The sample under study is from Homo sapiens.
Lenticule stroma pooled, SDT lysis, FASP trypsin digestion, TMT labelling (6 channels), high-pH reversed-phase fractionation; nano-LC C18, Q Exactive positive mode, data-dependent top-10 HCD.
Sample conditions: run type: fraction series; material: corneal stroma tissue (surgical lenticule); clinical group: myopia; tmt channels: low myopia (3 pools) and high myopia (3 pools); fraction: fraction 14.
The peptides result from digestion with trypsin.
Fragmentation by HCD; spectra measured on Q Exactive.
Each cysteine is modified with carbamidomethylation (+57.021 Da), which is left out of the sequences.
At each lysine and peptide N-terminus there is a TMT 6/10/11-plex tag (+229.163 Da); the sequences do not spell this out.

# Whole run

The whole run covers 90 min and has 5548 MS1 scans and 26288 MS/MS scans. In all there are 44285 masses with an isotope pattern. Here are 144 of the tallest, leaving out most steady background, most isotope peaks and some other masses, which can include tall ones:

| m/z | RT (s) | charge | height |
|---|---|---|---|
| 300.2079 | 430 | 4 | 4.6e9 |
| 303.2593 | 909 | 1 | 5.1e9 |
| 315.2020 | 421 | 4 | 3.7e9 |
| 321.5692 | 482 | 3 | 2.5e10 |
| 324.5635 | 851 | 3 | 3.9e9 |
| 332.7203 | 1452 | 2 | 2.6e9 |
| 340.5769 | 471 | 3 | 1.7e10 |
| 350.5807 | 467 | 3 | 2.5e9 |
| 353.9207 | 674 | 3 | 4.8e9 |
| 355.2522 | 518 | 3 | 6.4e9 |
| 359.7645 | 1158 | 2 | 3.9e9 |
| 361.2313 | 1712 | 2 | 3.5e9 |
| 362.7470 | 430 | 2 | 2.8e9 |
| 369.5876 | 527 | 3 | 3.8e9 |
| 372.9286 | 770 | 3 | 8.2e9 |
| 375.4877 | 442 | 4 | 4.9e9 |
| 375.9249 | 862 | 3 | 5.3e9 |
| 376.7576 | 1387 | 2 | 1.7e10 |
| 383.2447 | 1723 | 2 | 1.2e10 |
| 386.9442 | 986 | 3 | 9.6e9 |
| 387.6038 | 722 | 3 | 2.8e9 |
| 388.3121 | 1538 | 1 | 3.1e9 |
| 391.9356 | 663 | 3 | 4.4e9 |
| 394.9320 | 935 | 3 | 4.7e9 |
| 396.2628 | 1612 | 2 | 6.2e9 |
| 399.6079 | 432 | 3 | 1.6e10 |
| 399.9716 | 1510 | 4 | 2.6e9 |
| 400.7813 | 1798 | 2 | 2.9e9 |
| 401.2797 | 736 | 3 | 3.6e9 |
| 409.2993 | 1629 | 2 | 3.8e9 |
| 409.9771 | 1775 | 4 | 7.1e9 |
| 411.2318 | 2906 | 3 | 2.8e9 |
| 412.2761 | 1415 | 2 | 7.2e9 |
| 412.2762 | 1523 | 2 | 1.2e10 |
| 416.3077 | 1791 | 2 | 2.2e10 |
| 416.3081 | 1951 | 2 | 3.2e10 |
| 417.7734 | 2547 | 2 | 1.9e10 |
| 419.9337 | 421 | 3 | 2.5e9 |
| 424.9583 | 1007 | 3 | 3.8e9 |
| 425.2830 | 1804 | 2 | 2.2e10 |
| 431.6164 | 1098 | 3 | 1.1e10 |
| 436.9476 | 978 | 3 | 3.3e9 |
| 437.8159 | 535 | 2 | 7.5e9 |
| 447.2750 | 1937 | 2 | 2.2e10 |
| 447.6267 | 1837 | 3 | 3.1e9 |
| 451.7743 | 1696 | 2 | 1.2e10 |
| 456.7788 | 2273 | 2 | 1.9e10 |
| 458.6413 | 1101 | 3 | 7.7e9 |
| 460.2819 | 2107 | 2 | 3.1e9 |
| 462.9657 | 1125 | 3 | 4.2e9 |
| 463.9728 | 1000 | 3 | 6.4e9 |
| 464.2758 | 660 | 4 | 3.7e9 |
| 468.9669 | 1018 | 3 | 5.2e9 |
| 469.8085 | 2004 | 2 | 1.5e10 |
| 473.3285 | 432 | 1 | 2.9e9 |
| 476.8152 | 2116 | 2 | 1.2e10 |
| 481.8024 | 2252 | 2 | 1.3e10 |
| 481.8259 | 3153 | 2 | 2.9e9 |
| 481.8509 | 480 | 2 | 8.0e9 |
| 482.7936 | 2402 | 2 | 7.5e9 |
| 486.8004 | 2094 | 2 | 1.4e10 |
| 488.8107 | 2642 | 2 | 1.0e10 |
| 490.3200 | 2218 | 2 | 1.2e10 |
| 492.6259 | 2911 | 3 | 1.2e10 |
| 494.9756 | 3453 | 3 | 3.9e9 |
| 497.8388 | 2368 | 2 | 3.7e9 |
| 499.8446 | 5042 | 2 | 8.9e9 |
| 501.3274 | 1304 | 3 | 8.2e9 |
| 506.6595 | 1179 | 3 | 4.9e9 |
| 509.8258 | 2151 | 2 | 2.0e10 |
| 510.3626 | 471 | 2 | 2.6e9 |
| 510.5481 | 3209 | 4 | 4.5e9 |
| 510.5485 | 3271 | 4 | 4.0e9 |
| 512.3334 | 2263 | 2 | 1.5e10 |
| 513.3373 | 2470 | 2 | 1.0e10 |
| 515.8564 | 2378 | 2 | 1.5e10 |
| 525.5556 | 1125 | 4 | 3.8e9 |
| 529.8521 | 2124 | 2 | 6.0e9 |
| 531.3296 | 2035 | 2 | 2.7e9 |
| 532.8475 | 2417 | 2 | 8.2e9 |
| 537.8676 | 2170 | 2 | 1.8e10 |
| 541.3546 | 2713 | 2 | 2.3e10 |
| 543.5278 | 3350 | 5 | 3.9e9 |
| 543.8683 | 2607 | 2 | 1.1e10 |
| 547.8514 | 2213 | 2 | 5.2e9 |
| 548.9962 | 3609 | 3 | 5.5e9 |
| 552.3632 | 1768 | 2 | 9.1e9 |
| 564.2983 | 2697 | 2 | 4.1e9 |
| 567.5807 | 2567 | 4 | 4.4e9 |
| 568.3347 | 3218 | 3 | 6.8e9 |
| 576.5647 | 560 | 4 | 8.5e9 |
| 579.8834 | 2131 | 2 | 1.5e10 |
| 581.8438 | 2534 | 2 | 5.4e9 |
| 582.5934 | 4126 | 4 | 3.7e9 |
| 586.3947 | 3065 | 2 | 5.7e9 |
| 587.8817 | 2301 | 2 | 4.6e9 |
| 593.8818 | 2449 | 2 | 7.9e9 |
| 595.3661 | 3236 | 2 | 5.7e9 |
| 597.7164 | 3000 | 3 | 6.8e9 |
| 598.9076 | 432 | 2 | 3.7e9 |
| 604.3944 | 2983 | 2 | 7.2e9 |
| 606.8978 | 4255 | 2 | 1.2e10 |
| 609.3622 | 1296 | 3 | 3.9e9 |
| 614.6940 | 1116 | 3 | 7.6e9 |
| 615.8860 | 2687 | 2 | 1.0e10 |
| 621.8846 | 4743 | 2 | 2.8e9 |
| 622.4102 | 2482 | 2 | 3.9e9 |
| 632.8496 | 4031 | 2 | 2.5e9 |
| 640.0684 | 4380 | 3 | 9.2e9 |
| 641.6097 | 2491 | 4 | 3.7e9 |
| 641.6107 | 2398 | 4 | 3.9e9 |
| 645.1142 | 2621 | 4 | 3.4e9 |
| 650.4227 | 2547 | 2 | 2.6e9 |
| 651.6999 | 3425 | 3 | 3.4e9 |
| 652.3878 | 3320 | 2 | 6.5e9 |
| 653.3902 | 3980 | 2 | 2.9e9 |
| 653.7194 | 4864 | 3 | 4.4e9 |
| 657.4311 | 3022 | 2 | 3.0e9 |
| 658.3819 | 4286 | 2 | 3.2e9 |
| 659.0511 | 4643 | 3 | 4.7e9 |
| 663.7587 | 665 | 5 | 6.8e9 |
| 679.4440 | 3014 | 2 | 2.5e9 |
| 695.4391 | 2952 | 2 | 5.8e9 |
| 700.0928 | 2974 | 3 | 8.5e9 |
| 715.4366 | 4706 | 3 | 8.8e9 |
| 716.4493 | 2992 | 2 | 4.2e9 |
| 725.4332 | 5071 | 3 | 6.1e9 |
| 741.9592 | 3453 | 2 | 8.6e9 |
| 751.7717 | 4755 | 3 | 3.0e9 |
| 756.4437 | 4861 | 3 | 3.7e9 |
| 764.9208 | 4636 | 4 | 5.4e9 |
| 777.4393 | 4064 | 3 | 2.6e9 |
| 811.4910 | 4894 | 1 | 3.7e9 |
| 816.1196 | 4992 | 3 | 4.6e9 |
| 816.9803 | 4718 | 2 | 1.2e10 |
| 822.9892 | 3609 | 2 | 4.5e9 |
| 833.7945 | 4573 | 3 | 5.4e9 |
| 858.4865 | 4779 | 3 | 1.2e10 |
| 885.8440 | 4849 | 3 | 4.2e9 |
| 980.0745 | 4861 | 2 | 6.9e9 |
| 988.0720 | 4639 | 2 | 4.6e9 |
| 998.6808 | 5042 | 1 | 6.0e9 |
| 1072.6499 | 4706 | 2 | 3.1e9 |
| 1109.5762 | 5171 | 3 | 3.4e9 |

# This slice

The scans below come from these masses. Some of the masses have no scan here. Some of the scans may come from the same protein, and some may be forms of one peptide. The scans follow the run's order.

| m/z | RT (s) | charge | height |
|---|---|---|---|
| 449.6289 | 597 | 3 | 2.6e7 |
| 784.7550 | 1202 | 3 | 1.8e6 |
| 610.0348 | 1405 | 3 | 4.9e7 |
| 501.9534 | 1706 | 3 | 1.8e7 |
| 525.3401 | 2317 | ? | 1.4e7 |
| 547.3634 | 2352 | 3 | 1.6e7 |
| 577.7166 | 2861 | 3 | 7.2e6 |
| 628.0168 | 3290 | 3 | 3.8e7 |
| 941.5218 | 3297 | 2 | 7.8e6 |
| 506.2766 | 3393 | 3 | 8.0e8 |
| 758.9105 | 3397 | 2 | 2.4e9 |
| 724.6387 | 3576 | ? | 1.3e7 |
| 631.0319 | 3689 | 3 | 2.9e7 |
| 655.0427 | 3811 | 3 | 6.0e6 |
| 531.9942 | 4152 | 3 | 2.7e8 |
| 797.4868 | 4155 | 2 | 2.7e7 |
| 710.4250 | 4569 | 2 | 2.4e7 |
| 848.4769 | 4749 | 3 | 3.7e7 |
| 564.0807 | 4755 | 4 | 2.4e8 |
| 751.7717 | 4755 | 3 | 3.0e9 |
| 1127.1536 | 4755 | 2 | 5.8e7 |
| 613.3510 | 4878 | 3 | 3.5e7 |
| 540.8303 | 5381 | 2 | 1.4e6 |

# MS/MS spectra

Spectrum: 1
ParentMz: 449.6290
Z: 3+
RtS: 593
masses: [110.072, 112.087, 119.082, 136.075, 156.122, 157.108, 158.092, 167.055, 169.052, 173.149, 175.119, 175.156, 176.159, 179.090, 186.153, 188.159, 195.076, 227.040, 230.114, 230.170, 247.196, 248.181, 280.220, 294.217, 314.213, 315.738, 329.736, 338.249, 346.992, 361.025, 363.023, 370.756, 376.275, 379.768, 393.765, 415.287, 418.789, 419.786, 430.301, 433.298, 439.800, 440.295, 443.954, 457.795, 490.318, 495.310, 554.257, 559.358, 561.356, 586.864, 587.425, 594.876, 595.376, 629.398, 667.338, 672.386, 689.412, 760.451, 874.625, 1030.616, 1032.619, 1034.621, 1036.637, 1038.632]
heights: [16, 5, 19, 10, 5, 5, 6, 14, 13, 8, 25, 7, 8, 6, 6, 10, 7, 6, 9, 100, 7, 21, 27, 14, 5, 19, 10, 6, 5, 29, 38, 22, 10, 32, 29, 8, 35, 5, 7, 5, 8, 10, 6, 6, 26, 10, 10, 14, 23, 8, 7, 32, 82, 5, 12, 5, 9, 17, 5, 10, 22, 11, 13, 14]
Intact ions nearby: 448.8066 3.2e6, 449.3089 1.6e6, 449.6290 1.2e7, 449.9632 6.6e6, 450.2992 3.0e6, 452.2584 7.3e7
Match: KAQAGGK
Chance of being right: 0.99
Peaks accounted for:
230.170: cleaved tag
294.217: b1++
329.736: b2++
376.275: y1
393.765: b3++
415.287: y2-H2O
433.298: y2
443.954: parent-NH3+++
457.795: b5++
490.318: y3
561.356: y4
587.425: b1
672.386: y5-NH3
689.412: y5
760.451: y6

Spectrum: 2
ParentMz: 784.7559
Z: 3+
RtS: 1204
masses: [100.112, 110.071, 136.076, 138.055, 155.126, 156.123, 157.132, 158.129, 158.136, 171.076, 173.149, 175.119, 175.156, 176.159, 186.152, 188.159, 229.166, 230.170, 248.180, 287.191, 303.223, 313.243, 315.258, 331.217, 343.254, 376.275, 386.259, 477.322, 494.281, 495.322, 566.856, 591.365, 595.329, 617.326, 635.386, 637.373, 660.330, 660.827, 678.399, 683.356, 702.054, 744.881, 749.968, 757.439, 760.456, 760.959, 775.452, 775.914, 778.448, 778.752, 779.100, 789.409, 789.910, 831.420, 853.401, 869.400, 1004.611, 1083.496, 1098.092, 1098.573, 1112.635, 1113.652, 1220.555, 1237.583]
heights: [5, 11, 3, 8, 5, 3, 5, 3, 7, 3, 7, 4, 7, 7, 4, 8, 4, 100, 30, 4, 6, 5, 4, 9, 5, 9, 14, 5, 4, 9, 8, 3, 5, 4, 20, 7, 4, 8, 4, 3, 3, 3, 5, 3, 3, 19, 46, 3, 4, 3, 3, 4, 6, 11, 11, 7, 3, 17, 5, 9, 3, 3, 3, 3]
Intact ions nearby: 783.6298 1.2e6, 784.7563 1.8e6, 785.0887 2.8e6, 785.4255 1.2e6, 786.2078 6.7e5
Match: TYTCNVDHKPSNTK
Chance of being right: 0.99
Peaks accounted for:
110.071: Imm-H
136.076: Imm-Y
230.170: cleaved tag
303.223: a1
331.217: b1
376.275: y1
477.322: y2
494.281: b2
566.856: y6++
591.365: y3
595.329: b3
635.386: y7++
678.399: y4
757.439: y5-H2O
775.452: y5
778.752: parent-H2O+++
789.409: b9++
789.910: b9++ iso1
869.400: b5
1083.496: b7
1220.555: b8

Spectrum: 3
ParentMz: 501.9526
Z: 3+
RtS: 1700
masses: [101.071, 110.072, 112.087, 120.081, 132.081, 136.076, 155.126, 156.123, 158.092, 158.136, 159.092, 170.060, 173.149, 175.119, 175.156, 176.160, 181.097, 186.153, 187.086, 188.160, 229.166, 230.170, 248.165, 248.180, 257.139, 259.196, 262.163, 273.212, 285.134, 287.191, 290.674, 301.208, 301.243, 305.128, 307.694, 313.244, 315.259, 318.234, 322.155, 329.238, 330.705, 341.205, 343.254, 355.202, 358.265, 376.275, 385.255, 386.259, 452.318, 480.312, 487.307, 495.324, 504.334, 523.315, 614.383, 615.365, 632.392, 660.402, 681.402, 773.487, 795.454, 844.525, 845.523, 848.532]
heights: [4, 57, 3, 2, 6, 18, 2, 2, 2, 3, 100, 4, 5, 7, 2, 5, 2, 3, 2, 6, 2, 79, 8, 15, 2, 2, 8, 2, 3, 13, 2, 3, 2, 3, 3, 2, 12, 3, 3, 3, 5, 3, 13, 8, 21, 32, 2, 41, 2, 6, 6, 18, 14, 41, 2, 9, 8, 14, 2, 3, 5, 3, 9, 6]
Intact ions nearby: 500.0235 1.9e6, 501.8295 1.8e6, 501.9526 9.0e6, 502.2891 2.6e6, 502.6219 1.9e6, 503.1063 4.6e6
Match: unknown

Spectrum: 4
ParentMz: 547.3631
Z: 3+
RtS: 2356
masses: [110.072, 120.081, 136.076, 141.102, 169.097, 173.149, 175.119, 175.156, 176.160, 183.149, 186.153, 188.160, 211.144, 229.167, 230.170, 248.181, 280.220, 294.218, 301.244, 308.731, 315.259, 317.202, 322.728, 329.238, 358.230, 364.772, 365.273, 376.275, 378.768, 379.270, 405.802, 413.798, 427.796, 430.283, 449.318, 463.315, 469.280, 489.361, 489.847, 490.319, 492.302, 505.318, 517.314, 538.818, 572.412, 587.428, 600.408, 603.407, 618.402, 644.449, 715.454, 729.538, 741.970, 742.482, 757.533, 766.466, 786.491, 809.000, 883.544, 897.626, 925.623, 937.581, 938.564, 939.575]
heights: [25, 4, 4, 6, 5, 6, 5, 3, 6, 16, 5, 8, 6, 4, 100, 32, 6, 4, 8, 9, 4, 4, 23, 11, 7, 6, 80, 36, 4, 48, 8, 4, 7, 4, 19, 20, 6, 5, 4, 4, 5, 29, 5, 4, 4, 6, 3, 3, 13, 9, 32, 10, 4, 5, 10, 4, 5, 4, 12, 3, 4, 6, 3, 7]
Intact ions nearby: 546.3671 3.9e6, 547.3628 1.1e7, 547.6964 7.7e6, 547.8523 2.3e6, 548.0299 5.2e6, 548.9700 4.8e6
Match: KGLPAPIEK
Chance of being right: 0.99
Peaks accounted for:
230.170: cleaved tag
294.218: b1++
322.728: b2++
358.230: y4++
376.275: y1
379.270: b3++
427.796: b4++
463.315: b5++
505.318: y2
587.428: b1
618.402: y3
644.449: b2
715.454: y4
729.538: a3
757.533: b3
786.491: y5
883.544: y6
897.626: a5
925.623: b5

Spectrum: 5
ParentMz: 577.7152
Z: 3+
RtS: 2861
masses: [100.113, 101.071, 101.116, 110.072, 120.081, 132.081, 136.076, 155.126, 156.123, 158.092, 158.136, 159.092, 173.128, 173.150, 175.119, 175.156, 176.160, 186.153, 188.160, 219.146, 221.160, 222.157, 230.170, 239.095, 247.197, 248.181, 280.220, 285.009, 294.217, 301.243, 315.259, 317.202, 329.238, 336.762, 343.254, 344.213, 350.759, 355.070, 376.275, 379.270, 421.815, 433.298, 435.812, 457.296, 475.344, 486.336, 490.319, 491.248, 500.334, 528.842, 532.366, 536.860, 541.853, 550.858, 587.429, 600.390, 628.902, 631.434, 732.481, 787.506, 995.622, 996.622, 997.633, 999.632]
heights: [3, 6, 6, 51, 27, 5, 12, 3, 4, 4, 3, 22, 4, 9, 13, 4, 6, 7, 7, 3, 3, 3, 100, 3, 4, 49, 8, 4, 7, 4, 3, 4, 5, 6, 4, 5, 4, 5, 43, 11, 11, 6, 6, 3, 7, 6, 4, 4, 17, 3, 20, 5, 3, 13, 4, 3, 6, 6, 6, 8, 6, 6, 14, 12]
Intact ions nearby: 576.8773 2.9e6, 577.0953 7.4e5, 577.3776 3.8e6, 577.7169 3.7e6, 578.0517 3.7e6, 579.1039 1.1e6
Match: KIGLETVGVK
Chance of being right: 0.99
Peaks accounted for:
230.170: cleaved tag
294.217: b1++
350.759: b2++
376.275: y1
379.270: b3++
435.812: b4++
475.344: y2
500.334: b5++
532.366: y3
541.853: b6-H2O++
550.858: b6++
587.429: b1
600.390: b7++
628.902: b8++
631.434: y4
732.481: y5

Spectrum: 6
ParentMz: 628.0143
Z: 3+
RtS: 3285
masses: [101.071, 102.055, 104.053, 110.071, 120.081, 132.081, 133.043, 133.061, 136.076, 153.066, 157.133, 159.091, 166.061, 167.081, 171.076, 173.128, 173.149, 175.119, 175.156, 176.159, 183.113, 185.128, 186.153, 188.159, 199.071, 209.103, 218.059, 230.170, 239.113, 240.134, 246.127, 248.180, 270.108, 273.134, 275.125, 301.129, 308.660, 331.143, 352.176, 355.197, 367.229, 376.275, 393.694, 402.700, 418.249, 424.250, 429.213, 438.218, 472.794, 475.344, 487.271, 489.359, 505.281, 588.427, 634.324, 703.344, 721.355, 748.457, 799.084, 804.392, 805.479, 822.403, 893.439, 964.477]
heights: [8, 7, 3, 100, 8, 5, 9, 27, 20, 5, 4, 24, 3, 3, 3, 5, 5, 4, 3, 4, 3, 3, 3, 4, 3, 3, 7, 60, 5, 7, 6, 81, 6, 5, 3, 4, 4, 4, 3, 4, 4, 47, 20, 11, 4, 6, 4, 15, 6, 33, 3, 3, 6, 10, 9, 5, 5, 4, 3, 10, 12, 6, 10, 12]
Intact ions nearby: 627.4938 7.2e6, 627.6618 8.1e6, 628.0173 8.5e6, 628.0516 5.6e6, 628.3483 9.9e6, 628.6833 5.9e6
Match: STSESTAALGCLVK
Chance of being right: 0.99
Peaks accounted for:
102.055: Imm-E
133.043: Imm-C(cam)
230.170: cleaved tag
331.143: internal-LGC
376.275: y1
418.249: b2
475.344: y2
487.271: b3-H2O
505.281: b3
588.427: y3
634.324: b4
703.344: b5-H2O
721.355: b5
748.457: y4
804.392: b6-H2O
805.479: y5
822.403: b6
893.439: b7
964.477: b8

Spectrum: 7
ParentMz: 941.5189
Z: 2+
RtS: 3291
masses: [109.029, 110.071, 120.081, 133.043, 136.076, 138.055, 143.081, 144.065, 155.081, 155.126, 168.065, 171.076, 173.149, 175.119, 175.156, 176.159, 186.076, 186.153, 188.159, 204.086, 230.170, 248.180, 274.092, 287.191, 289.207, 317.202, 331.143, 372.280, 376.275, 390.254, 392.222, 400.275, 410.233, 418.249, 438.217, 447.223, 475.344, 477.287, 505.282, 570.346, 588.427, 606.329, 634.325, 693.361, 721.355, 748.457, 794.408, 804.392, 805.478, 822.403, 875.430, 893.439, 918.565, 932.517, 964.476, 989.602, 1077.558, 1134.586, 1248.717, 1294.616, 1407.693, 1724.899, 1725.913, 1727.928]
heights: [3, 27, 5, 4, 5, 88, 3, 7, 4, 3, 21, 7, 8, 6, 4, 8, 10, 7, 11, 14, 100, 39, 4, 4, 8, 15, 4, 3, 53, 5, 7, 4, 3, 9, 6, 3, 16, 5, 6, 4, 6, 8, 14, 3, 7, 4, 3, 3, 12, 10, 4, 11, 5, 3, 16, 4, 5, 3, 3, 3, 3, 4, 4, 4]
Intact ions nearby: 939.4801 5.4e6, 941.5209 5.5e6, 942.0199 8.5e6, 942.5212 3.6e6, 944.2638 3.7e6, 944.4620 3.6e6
Same neutral mass as scan 6, in a different charge state and at about the same time. Recurring here: that scan's b6, b7, b8, y1, y2, y3, y4 and y5.
Match: STSESTAALGCLVK
Chance of being right: 0.99
Peaks accounted for:
133.043: Imm-C(cam)
230.170: cleaved tag
289.207: a1
317.202: b1
331.143: internal-LGC
376.275: y1
390.254: a2
418.249: b2
475.344: y2
477.287: a3
505.282: b3
588.427: y3
606.329: a4
634.325: b4
693.361: a5
721.355: b5
748.457: y4
794.408: a6
804.392: b6-H2O
805.478: y5
822.403: b6
875.430: b7-H2O
893.439: b7
918.565: y6
932.517: parent-H2O++
964.476: b8
989.602: y7
1077.558: b9
1134.586: b10
1248.717: y10
1294.616: b11
1407.693: b12

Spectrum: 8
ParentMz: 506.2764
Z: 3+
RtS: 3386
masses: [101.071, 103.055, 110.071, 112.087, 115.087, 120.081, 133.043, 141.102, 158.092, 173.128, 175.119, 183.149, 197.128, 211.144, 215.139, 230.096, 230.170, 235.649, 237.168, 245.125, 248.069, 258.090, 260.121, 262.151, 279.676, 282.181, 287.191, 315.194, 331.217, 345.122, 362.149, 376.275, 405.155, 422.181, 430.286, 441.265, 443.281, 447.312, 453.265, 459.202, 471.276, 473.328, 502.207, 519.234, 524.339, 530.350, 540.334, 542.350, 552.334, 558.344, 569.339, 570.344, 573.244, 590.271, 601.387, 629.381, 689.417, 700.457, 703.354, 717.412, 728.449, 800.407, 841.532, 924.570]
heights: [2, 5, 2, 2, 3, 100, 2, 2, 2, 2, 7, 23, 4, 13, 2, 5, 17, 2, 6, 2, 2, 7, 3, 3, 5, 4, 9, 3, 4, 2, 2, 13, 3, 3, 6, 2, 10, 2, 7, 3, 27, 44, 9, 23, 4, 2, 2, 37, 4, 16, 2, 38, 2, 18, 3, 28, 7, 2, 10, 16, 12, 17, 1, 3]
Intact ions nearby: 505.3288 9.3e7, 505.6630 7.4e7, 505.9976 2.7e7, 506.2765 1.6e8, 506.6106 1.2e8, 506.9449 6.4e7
Match: GPSVFPLAPCSR
Chance of being right: 0.99
Peaks accounted for:
112.087: Imm-R-NH3
120.081: Imm-F
133.043: Imm-C(cam)
158.092: y1-NH3
175.119: y1
183.149: internal-PL-CO
211.144: internal-PL
230.096: internal-PC-CO
230.170: cleaved tag
245.125: y2-NH3
248.069: internal-CS
258.090: internal-PC
260.121: y4++
262.151: y2
282.181: internal-PLA
287.191: b1
345.122: internal-PCS
405.155: y3-NH3
422.181: y3
443.281: a3
453.265: b3-H2O
471.276: b3
502.207: y4-NH3
519.234: y4
542.350: a4
552.334: b4-H2O
570.344: b4
573.244: y5-NH3
590.271: y5
689.417: a5
703.354: y6
717.412: b5
800.407: y7

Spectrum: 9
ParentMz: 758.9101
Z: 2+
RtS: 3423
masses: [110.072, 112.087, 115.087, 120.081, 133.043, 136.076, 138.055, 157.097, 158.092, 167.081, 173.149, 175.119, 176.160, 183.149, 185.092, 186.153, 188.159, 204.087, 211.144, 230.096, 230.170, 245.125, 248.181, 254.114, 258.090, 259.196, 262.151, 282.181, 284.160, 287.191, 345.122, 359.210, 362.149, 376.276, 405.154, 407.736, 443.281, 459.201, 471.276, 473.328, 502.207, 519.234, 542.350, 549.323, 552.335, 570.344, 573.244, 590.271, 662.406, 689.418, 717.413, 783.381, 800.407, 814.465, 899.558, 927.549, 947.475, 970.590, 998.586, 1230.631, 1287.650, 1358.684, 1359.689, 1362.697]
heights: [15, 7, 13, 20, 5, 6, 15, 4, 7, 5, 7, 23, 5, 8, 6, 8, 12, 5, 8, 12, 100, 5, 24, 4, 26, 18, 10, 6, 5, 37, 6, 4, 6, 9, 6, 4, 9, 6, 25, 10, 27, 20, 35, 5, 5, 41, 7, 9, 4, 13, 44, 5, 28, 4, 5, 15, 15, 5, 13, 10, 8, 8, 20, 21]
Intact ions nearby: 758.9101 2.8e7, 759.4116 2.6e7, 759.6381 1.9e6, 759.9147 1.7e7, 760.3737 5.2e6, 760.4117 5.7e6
Same neutral mass as scan 8, in a different charge state. The peaks in common include that scan's b3, b4, b5, y1, y2, y4, y5 and y7.
Match: GPSVFPLAPCSR
Chance of being right: 0.99
Peaks accounted for:
112.087: Imm-R-NH3
120.081: Imm-F
133.043: Imm-C(cam)
157.097: internal-PS-CO
158.092: y1-NH3
167.081: internal-PS-H2O
175.119: y1
183.149: internal-PL-CO
185.092: internal-PS
211.144: internal-PL
230.096: internal-PC-CO
230.170: cleaved tag
245.125: y2-NH3
258.090: internal-PC
259.196: a1
262.151: y2
282.181: internal-PLA
284.160: internal-PSV
287.191: b1
345.122: internal-PCS
405.154: y3-NH3
443.281: a3
471.276: b3
502.207: y4-NH3
519.234: y4
542.350: a4
552.335: b4-H2O
570.344: b4
573.244: y5-NH3
590.271: y5
689.418: a5
717.413: b5
783.381: y7-NH3
800.407: y7
814.465: b6
899.558: a7
927.549: b7
947.475: y8
970.590: a8
998.586: b8
1230.631: y11

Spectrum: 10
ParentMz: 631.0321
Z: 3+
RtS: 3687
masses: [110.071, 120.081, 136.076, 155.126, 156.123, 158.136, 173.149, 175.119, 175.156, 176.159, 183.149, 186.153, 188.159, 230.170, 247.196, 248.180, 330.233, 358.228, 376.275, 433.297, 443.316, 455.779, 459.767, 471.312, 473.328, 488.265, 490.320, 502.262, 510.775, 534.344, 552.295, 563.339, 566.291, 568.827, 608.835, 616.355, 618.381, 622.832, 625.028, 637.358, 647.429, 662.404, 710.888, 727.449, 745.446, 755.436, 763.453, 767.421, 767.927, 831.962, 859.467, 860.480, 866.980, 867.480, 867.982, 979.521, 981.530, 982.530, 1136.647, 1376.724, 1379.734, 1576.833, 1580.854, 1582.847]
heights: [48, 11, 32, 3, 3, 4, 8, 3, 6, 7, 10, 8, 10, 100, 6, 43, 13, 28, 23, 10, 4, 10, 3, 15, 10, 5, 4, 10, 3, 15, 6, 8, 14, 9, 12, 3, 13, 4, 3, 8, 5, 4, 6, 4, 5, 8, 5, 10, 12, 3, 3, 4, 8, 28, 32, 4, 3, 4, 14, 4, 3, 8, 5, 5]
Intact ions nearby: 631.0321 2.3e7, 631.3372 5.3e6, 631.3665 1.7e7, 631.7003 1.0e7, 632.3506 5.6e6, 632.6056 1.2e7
Match: QLFHPEQLITGK with a sodium ion in place of a proton (+21.982 Da) (unlocalised)
Chance of being right: 0.70
Other possibilities: QIFHPEQLITGK with a sodium ion in place of a proton (+21.982 Da) (unlocalised), 0.20
Fragments explained for the first candidate:
110.071: Imm-H
120.081: Imm-F
230.170: cleaved tag
330.233: a1
358.228: b1
376.275: y1
433.297: y2
443.316: a2
471.312: b2
502.262: b6++
534.344: y3
566.291: b7++
568.827: y8++
618.381: b3
622.832: b8++
625.028: parent-H2O+++
637.358: y9++
647.429: y4
710.888: y10++
727.449: a4
755.436: b4
1136.647: y8

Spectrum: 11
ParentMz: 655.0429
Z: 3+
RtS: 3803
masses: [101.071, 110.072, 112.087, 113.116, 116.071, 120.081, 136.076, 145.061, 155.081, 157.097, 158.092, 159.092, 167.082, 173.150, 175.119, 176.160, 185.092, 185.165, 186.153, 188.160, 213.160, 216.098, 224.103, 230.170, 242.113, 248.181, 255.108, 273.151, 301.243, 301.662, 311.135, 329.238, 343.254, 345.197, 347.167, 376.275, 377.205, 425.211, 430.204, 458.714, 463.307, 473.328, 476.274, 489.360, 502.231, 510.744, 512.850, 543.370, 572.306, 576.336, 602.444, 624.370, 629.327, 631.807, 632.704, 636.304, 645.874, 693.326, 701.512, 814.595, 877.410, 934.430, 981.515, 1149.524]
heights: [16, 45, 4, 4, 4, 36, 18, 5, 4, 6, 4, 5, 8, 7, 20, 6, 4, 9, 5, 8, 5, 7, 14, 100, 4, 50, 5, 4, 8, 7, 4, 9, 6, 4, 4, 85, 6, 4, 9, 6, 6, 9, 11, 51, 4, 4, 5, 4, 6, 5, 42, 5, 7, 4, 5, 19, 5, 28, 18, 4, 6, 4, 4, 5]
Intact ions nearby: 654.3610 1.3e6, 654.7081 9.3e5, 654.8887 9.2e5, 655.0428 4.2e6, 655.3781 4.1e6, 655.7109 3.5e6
Match: M(+15.99)VCGPSGSQLVLLK
Chance of being right: 0.99
Peaks accounted for:
101.071: Imm-Q
224.103: internal-GPS-H2O
230.170: cleaved tag
242.113: internal-GPS
376.275: y1
377.205: b1
476.274: b2
489.360: y2
572.306: b3-CH4SO
602.444: y3
629.327: b4-CH4SO
636.304: b3
693.326: b4
701.512: y4
814.595: y5
877.410: b6
934.430: b7
1149.524: b9

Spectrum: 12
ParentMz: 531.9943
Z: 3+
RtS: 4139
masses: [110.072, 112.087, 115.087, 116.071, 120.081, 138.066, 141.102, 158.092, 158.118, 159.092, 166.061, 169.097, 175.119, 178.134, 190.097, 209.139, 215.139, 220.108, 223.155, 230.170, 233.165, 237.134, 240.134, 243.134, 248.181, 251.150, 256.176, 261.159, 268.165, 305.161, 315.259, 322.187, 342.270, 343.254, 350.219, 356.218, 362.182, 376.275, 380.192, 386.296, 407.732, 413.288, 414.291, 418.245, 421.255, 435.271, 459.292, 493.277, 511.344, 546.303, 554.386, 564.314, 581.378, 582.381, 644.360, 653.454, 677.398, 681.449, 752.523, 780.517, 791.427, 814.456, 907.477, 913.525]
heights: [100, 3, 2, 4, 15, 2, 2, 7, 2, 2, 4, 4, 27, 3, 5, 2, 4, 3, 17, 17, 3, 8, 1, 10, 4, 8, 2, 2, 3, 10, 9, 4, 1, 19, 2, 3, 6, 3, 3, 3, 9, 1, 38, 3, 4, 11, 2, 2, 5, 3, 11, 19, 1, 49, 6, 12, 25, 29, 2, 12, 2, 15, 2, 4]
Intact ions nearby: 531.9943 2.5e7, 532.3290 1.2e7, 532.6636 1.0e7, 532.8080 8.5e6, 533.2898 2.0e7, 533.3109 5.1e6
Match: IAPAVVHIELFR
Chance of being right: 0.99
Peaks accounted for:
110.072: Imm-H
112.087: Imm-R-NH3
120.081: Imm-F
141.102: internal-AP-CO
158.092: y1-NH3
169.097: internal-AP
175.119: y1
209.139: internal-VH-CO
215.139: internal-IE-CO
223.155: internal-HI-CO
230.170: cleaved tag
233.165: internal-LF-CO
237.134: internal-VH
240.134: internal-APA
243.134: internal-IE
251.150: internal-HI
261.159: internal-LF
268.165: internal-PAV
305.161: y2-NH3
315.259: a1
322.187: y2
343.254: b1
350.219: internal-VHI
356.218: internal-IEL
362.182: internal-HIE-H2O
380.192: internal-HIE
386.296: a2
407.732: y6++
414.291: b2
418.245: y3-NH3
435.271: y3
459.292: b7++
493.277: internal-HIEL
511.344: b3
546.303: y4-H2O
554.386: a4
564.314: y4
582.381: b4
653.454: a5
677.398: y5
681.449: b5
752.523: a6
780.517: b6
814.456: y6
913.525: y7

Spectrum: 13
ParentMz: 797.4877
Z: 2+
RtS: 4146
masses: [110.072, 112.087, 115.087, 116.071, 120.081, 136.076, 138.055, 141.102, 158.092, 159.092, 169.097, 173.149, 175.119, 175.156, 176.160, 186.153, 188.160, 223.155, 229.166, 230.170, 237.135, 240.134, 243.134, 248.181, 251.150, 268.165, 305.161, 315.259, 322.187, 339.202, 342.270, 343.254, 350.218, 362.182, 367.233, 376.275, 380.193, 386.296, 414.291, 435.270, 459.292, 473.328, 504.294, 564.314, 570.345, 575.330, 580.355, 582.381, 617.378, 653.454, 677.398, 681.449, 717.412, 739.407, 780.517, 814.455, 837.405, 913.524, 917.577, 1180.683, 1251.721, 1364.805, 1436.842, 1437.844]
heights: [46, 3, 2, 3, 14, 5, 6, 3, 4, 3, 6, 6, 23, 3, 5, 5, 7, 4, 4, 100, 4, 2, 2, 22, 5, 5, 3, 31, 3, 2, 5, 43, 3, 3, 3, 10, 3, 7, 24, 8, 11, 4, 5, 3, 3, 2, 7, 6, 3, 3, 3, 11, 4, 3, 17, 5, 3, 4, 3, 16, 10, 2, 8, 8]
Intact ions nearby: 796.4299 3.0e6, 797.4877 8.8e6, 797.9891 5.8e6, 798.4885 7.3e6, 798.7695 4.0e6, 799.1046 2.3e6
The same neutral mass as scan 12, at another charge and at about the same time. Shared peaks include that scan's b7++, y1, y2, y3, y4, y5, y6 and y7.
Match: IAPAVVHIELFR
Chance of being right: 0.99
Peaks accounted for:
110.072: Imm-H
112.087: Imm-R-NH3
120.081: Imm-F
141.102: internal-AP-CO
158.092: y1-NH3
169.097: internal-AP
175.119: y1
223.155: internal-HI-CO
230.170: cleaved tag
237.135: internal-VH
240.134: internal-APA
243.134: internal-IE
251.150: internal-HI
268.165: internal-PAV
305.161: y2-NH3
315.259: a1
322.187: y2
339.202: internal-APAV
343.254: b1
350.218: internal-VHI
362.182: internal-HIE-H2O
367.233: internal-PAVV
380.193: internal-HIE
386.296: a2
414.291: b2
435.270: y3
459.292: b7++
504.294: internal-PAVVH
564.314: y4
580.355: b9++
582.381: b4
617.378: internal-PAVVHI
653.454: a5
677.398: y5
681.449: b5
780.517: b6
814.455: y6
913.524: y7
917.577: b7
1180.683: y10
1251.721: y11

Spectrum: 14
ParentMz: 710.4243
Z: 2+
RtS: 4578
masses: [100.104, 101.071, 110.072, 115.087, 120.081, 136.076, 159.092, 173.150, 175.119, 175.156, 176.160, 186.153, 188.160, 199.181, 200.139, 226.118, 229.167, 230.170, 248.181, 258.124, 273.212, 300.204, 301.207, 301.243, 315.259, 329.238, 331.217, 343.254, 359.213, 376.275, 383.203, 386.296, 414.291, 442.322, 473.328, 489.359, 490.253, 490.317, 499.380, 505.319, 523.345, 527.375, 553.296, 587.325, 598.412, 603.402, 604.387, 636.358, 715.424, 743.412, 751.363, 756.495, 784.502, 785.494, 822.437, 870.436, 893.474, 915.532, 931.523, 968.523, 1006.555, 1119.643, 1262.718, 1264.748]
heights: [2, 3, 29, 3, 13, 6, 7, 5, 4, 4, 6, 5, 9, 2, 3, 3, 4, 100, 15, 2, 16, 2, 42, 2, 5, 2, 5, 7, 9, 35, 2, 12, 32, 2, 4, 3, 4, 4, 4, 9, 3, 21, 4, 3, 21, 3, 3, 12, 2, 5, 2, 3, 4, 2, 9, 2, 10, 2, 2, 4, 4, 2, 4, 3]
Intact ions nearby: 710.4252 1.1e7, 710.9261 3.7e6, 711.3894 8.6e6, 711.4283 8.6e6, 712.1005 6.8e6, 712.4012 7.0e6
Match: AIIAWMEK
Chance of being right: 0.99
Peaks accounted for:
159.092: Imm-W
230.170: cleaved tag
258.124: internal-AW
273.212: a1
301.207: b1
376.275: y1
386.296: a2
414.291: b2
499.380: a3
505.319: y2
527.375: b3
598.412: b4
636.358: y3
822.437: y4
893.474: y5
915.532: b6
1006.555: y6
1119.643: y7

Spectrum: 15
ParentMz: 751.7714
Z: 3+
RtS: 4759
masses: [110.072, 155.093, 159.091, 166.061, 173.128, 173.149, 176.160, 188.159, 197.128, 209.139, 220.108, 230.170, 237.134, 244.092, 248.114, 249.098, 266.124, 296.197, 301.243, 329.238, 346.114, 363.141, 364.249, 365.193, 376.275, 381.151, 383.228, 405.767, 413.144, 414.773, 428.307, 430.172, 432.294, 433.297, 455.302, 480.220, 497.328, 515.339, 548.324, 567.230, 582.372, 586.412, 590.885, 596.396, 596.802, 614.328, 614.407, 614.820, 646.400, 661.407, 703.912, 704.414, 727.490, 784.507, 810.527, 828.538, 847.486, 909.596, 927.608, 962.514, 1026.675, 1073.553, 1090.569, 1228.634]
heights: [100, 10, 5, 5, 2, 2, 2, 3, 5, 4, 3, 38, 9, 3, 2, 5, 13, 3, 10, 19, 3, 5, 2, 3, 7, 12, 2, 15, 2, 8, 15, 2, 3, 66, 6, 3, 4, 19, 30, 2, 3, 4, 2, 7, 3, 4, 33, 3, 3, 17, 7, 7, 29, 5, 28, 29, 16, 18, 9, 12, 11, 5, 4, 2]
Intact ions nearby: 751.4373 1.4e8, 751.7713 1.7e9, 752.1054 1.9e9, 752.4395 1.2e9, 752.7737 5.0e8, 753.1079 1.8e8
Match: VVSVLTVVHQDWLN(+0.98)GK
Chance of being right: 0.99
Peaks accounted for:
110.072: Imm-H
159.091: Imm-W
209.139: internal-VH-CO
230.170: cleaved tag
237.134: internal-VH
244.092: internal-QD
266.124: internal-HQ
301.243: a1
329.238: b1
365.193: internal-VHQ
376.275: y1
381.151: internal-HQD
428.307: b2
430.172: internal-QDW
433.297: y2
480.220: internal-VHQD
497.328: b3-H2O
515.339: b3
548.324: y3
567.230: internal-HQDW
582.372: b9++
586.412: a4
596.396: b4-H2O
614.407: b4
646.400: b10++
661.407: y4
703.912: b11++
704.414: b11++ iso1
727.490: b5
810.527: b6-H2O
828.538: b6
847.486: y5
909.596: b7-H2O
927.608: b7
962.514: y6
1026.675: b8
1073.553: y7-NH3
1090.569: y7

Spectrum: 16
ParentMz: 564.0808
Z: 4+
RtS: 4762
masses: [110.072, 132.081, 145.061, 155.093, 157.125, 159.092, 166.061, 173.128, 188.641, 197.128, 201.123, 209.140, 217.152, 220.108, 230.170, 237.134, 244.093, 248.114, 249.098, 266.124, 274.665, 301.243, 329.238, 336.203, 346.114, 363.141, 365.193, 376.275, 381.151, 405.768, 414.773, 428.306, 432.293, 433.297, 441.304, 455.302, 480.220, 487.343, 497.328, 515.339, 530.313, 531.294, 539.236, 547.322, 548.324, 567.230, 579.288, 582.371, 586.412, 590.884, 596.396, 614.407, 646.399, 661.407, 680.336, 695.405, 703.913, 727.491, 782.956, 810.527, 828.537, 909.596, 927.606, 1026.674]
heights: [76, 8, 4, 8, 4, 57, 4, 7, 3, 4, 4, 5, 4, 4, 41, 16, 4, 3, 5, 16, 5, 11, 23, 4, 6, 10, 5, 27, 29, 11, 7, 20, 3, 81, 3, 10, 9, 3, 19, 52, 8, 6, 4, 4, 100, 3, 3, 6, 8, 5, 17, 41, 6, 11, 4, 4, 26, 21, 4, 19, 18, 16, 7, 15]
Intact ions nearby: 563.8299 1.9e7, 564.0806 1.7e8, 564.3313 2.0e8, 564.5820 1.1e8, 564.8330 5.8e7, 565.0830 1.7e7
The same neutral mass as scan 15, at another charge and at about the same time. The peaks in common include scan 15's b8, b9++, b10++, b11++, y1, y2, y3 and y4.
Match: VVSVLTVVHQDWLN(+0.98)GK
Chance of being right: 0.99
Peaks accounted for:
110.072: Imm-H
159.092: Imm-W
173.128: internal-TV-CO
188.641: y1++
201.123: internal-TV
209.140: internal-VH-CO
217.152: y2++
230.170: cleaved tag
237.134: internal-VH
244.093: internal-QD
266.124: internal-HQ
274.665: y3++
301.243: a1
329.238: b1
336.203: internal-VVH
365.193: internal-VHQ
376.275: y1
381.151: internal-HQD
428.306: b2
433.297: y2
480.220: internal-VHQD
487.343: a3
497.328: b3-H2O
515.339: b3
530.313: y3-H2O
531.294: y3-NH3
548.324: y3
567.230: internal-HQDW
582.371: b9++
586.412: a4
596.396: b4-H2O
614.407: b4
646.399: b10++
661.407: y4
695.405: b11-NH3++
703.913: b11++
727.491: b5
810.527: b6-H2O
828.537: b6
909.596: b7-H2O
927.606: b7
1026.674: b8

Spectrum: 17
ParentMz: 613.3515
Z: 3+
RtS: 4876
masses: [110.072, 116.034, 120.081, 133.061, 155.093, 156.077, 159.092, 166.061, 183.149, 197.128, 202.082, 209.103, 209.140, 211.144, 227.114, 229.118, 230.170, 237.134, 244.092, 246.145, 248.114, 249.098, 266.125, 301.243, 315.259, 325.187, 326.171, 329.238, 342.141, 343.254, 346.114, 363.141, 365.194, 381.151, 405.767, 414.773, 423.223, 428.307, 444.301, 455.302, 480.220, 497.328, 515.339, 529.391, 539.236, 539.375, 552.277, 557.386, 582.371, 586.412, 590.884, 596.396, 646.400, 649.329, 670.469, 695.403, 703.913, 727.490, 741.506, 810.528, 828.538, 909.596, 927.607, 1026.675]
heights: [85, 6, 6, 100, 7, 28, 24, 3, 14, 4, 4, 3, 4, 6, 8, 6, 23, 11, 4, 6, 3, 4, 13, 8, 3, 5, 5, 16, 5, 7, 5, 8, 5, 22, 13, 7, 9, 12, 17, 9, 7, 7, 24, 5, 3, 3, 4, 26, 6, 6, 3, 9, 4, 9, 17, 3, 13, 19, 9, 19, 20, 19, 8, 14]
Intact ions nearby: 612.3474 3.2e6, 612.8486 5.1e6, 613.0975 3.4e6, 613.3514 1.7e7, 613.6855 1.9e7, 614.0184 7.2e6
Compared with scan 15, the neutral mass is about 415.26 Da lighter. Shared peaks include scan 15's b3, b5, b6, b7, b8, b9++, b10++ and b11++. Moved by the same mass: scan 15's y3 to 133.061 (y1 here), y4 to 246.145 (y2 here).
Match: VVSVLTVVHQDWLN
Chance of being right: 0.99
Peaks accounted for:
110.072: Imm-H
116.034: y1-NH3
133.061: y1
159.092: Imm-W
209.140: internal-VH-CO
229.118: y2-NH3
230.170: cleaved tag
237.134: internal-VH
244.092: internal-QD
246.145: y2
266.125: internal-HQ
301.243: a1
329.238: b1
365.194: internal-VHQ
381.151: internal-HQD
428.307: b2
480.220: internal-VHQD
497.328: b3-H2O
515.339: b3
582.371: b9++
596.396: b4-H2O
646.400: b10++
695.403: b11-NH3++
703.913: b11++
727.490: b5
810.528: b6-H2O
828.538: b6
909.596: b7-H2O
927.607: b7
1026.675: b8

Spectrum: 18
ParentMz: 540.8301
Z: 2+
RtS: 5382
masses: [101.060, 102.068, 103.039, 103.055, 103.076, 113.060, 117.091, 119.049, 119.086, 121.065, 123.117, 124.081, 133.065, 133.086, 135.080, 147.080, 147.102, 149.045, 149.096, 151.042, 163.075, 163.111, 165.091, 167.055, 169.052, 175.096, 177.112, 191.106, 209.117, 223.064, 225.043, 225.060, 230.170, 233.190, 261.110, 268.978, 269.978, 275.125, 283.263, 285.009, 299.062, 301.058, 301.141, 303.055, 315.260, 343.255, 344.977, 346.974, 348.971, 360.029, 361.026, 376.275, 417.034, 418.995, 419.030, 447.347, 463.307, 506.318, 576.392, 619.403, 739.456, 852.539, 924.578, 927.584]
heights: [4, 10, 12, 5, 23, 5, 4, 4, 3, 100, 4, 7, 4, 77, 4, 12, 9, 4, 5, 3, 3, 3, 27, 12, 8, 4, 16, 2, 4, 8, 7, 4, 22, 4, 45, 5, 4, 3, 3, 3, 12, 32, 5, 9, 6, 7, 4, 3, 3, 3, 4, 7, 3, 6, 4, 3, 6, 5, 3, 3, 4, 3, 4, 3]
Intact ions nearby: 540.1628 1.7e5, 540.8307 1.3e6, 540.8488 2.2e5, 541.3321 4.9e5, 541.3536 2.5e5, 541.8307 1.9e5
Match: unknown

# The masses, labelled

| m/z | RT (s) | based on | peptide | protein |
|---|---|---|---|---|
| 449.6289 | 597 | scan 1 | KAQAGGK | AEBP1 |
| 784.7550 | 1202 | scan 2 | TYTCNVDHKPSNTK | IGHG2 (or a close relative) |
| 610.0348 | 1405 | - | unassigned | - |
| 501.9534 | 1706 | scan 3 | unassigned | - |
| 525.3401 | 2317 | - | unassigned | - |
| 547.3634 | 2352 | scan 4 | KGLPAPIEK | IGHG2 |
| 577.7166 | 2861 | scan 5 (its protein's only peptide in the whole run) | KIGLETVGVK | TXNRD1 (rests on one peptide) |
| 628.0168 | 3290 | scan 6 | STSESTAALGCLVK | IGHG2 (or a close relative) |
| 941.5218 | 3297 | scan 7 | STSESTAALGCLVK | IGHG2 (or a close relative) |
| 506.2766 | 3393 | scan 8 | GPSVFPLAPCSR | IGHG2 (or a close relative) |
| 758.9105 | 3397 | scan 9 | GPSVFPLAPCSR | IGHG2 (or a close relative) |
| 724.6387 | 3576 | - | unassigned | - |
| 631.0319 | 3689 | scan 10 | QLFHPEQLITGK + a sodium ion in place of a proton (+21.982 Da) (site open) (I or L uncertain) | TUBA1A (or a close relative) |
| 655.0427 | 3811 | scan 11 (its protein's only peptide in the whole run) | M(+15.99)VCGPSGSQLVLLK | MST1 (rests on one peptide) |
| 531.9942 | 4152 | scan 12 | IAPAVVHIELFR | HTRA1 |
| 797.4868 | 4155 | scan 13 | IAPAVVHIELFR | HTRA1 |
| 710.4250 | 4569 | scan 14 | AIIAWMEK | AEBP1 |
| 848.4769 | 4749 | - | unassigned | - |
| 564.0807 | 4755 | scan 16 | VVSVLTVVHQDWLN(+0.98)GK | IGHG2 |
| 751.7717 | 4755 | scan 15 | VVSVLTVVHQDWLN(+0.98)GK | IGHG2 |
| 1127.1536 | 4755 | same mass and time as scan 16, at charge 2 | VVSVLTVVHQDWLN(+0.98)GK | IGHG2 |
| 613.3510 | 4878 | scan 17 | VVSVLTVVHQDWLN | IGHG2 |
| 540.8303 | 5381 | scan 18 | unassigned | - |

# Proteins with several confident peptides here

- Scans 1 and 14: 2 peptides of Adipocyte enhancer-binding protein 1 (AEBP1, Q8IUX7). These scans cover residues 68-74 and 746-753 of its 1158 residues.
- Scans 2, 4, 6, 7, 8, 9, 15, 16 and 17: 6 peptides of Immunoglobulin heavy constant gamma 2 (IGHG2, P01859). These scans cover residues 5-30, 80-93, 181-196 and 205-213 of its 395 residues. 3 of the peptides could also come from a close relative.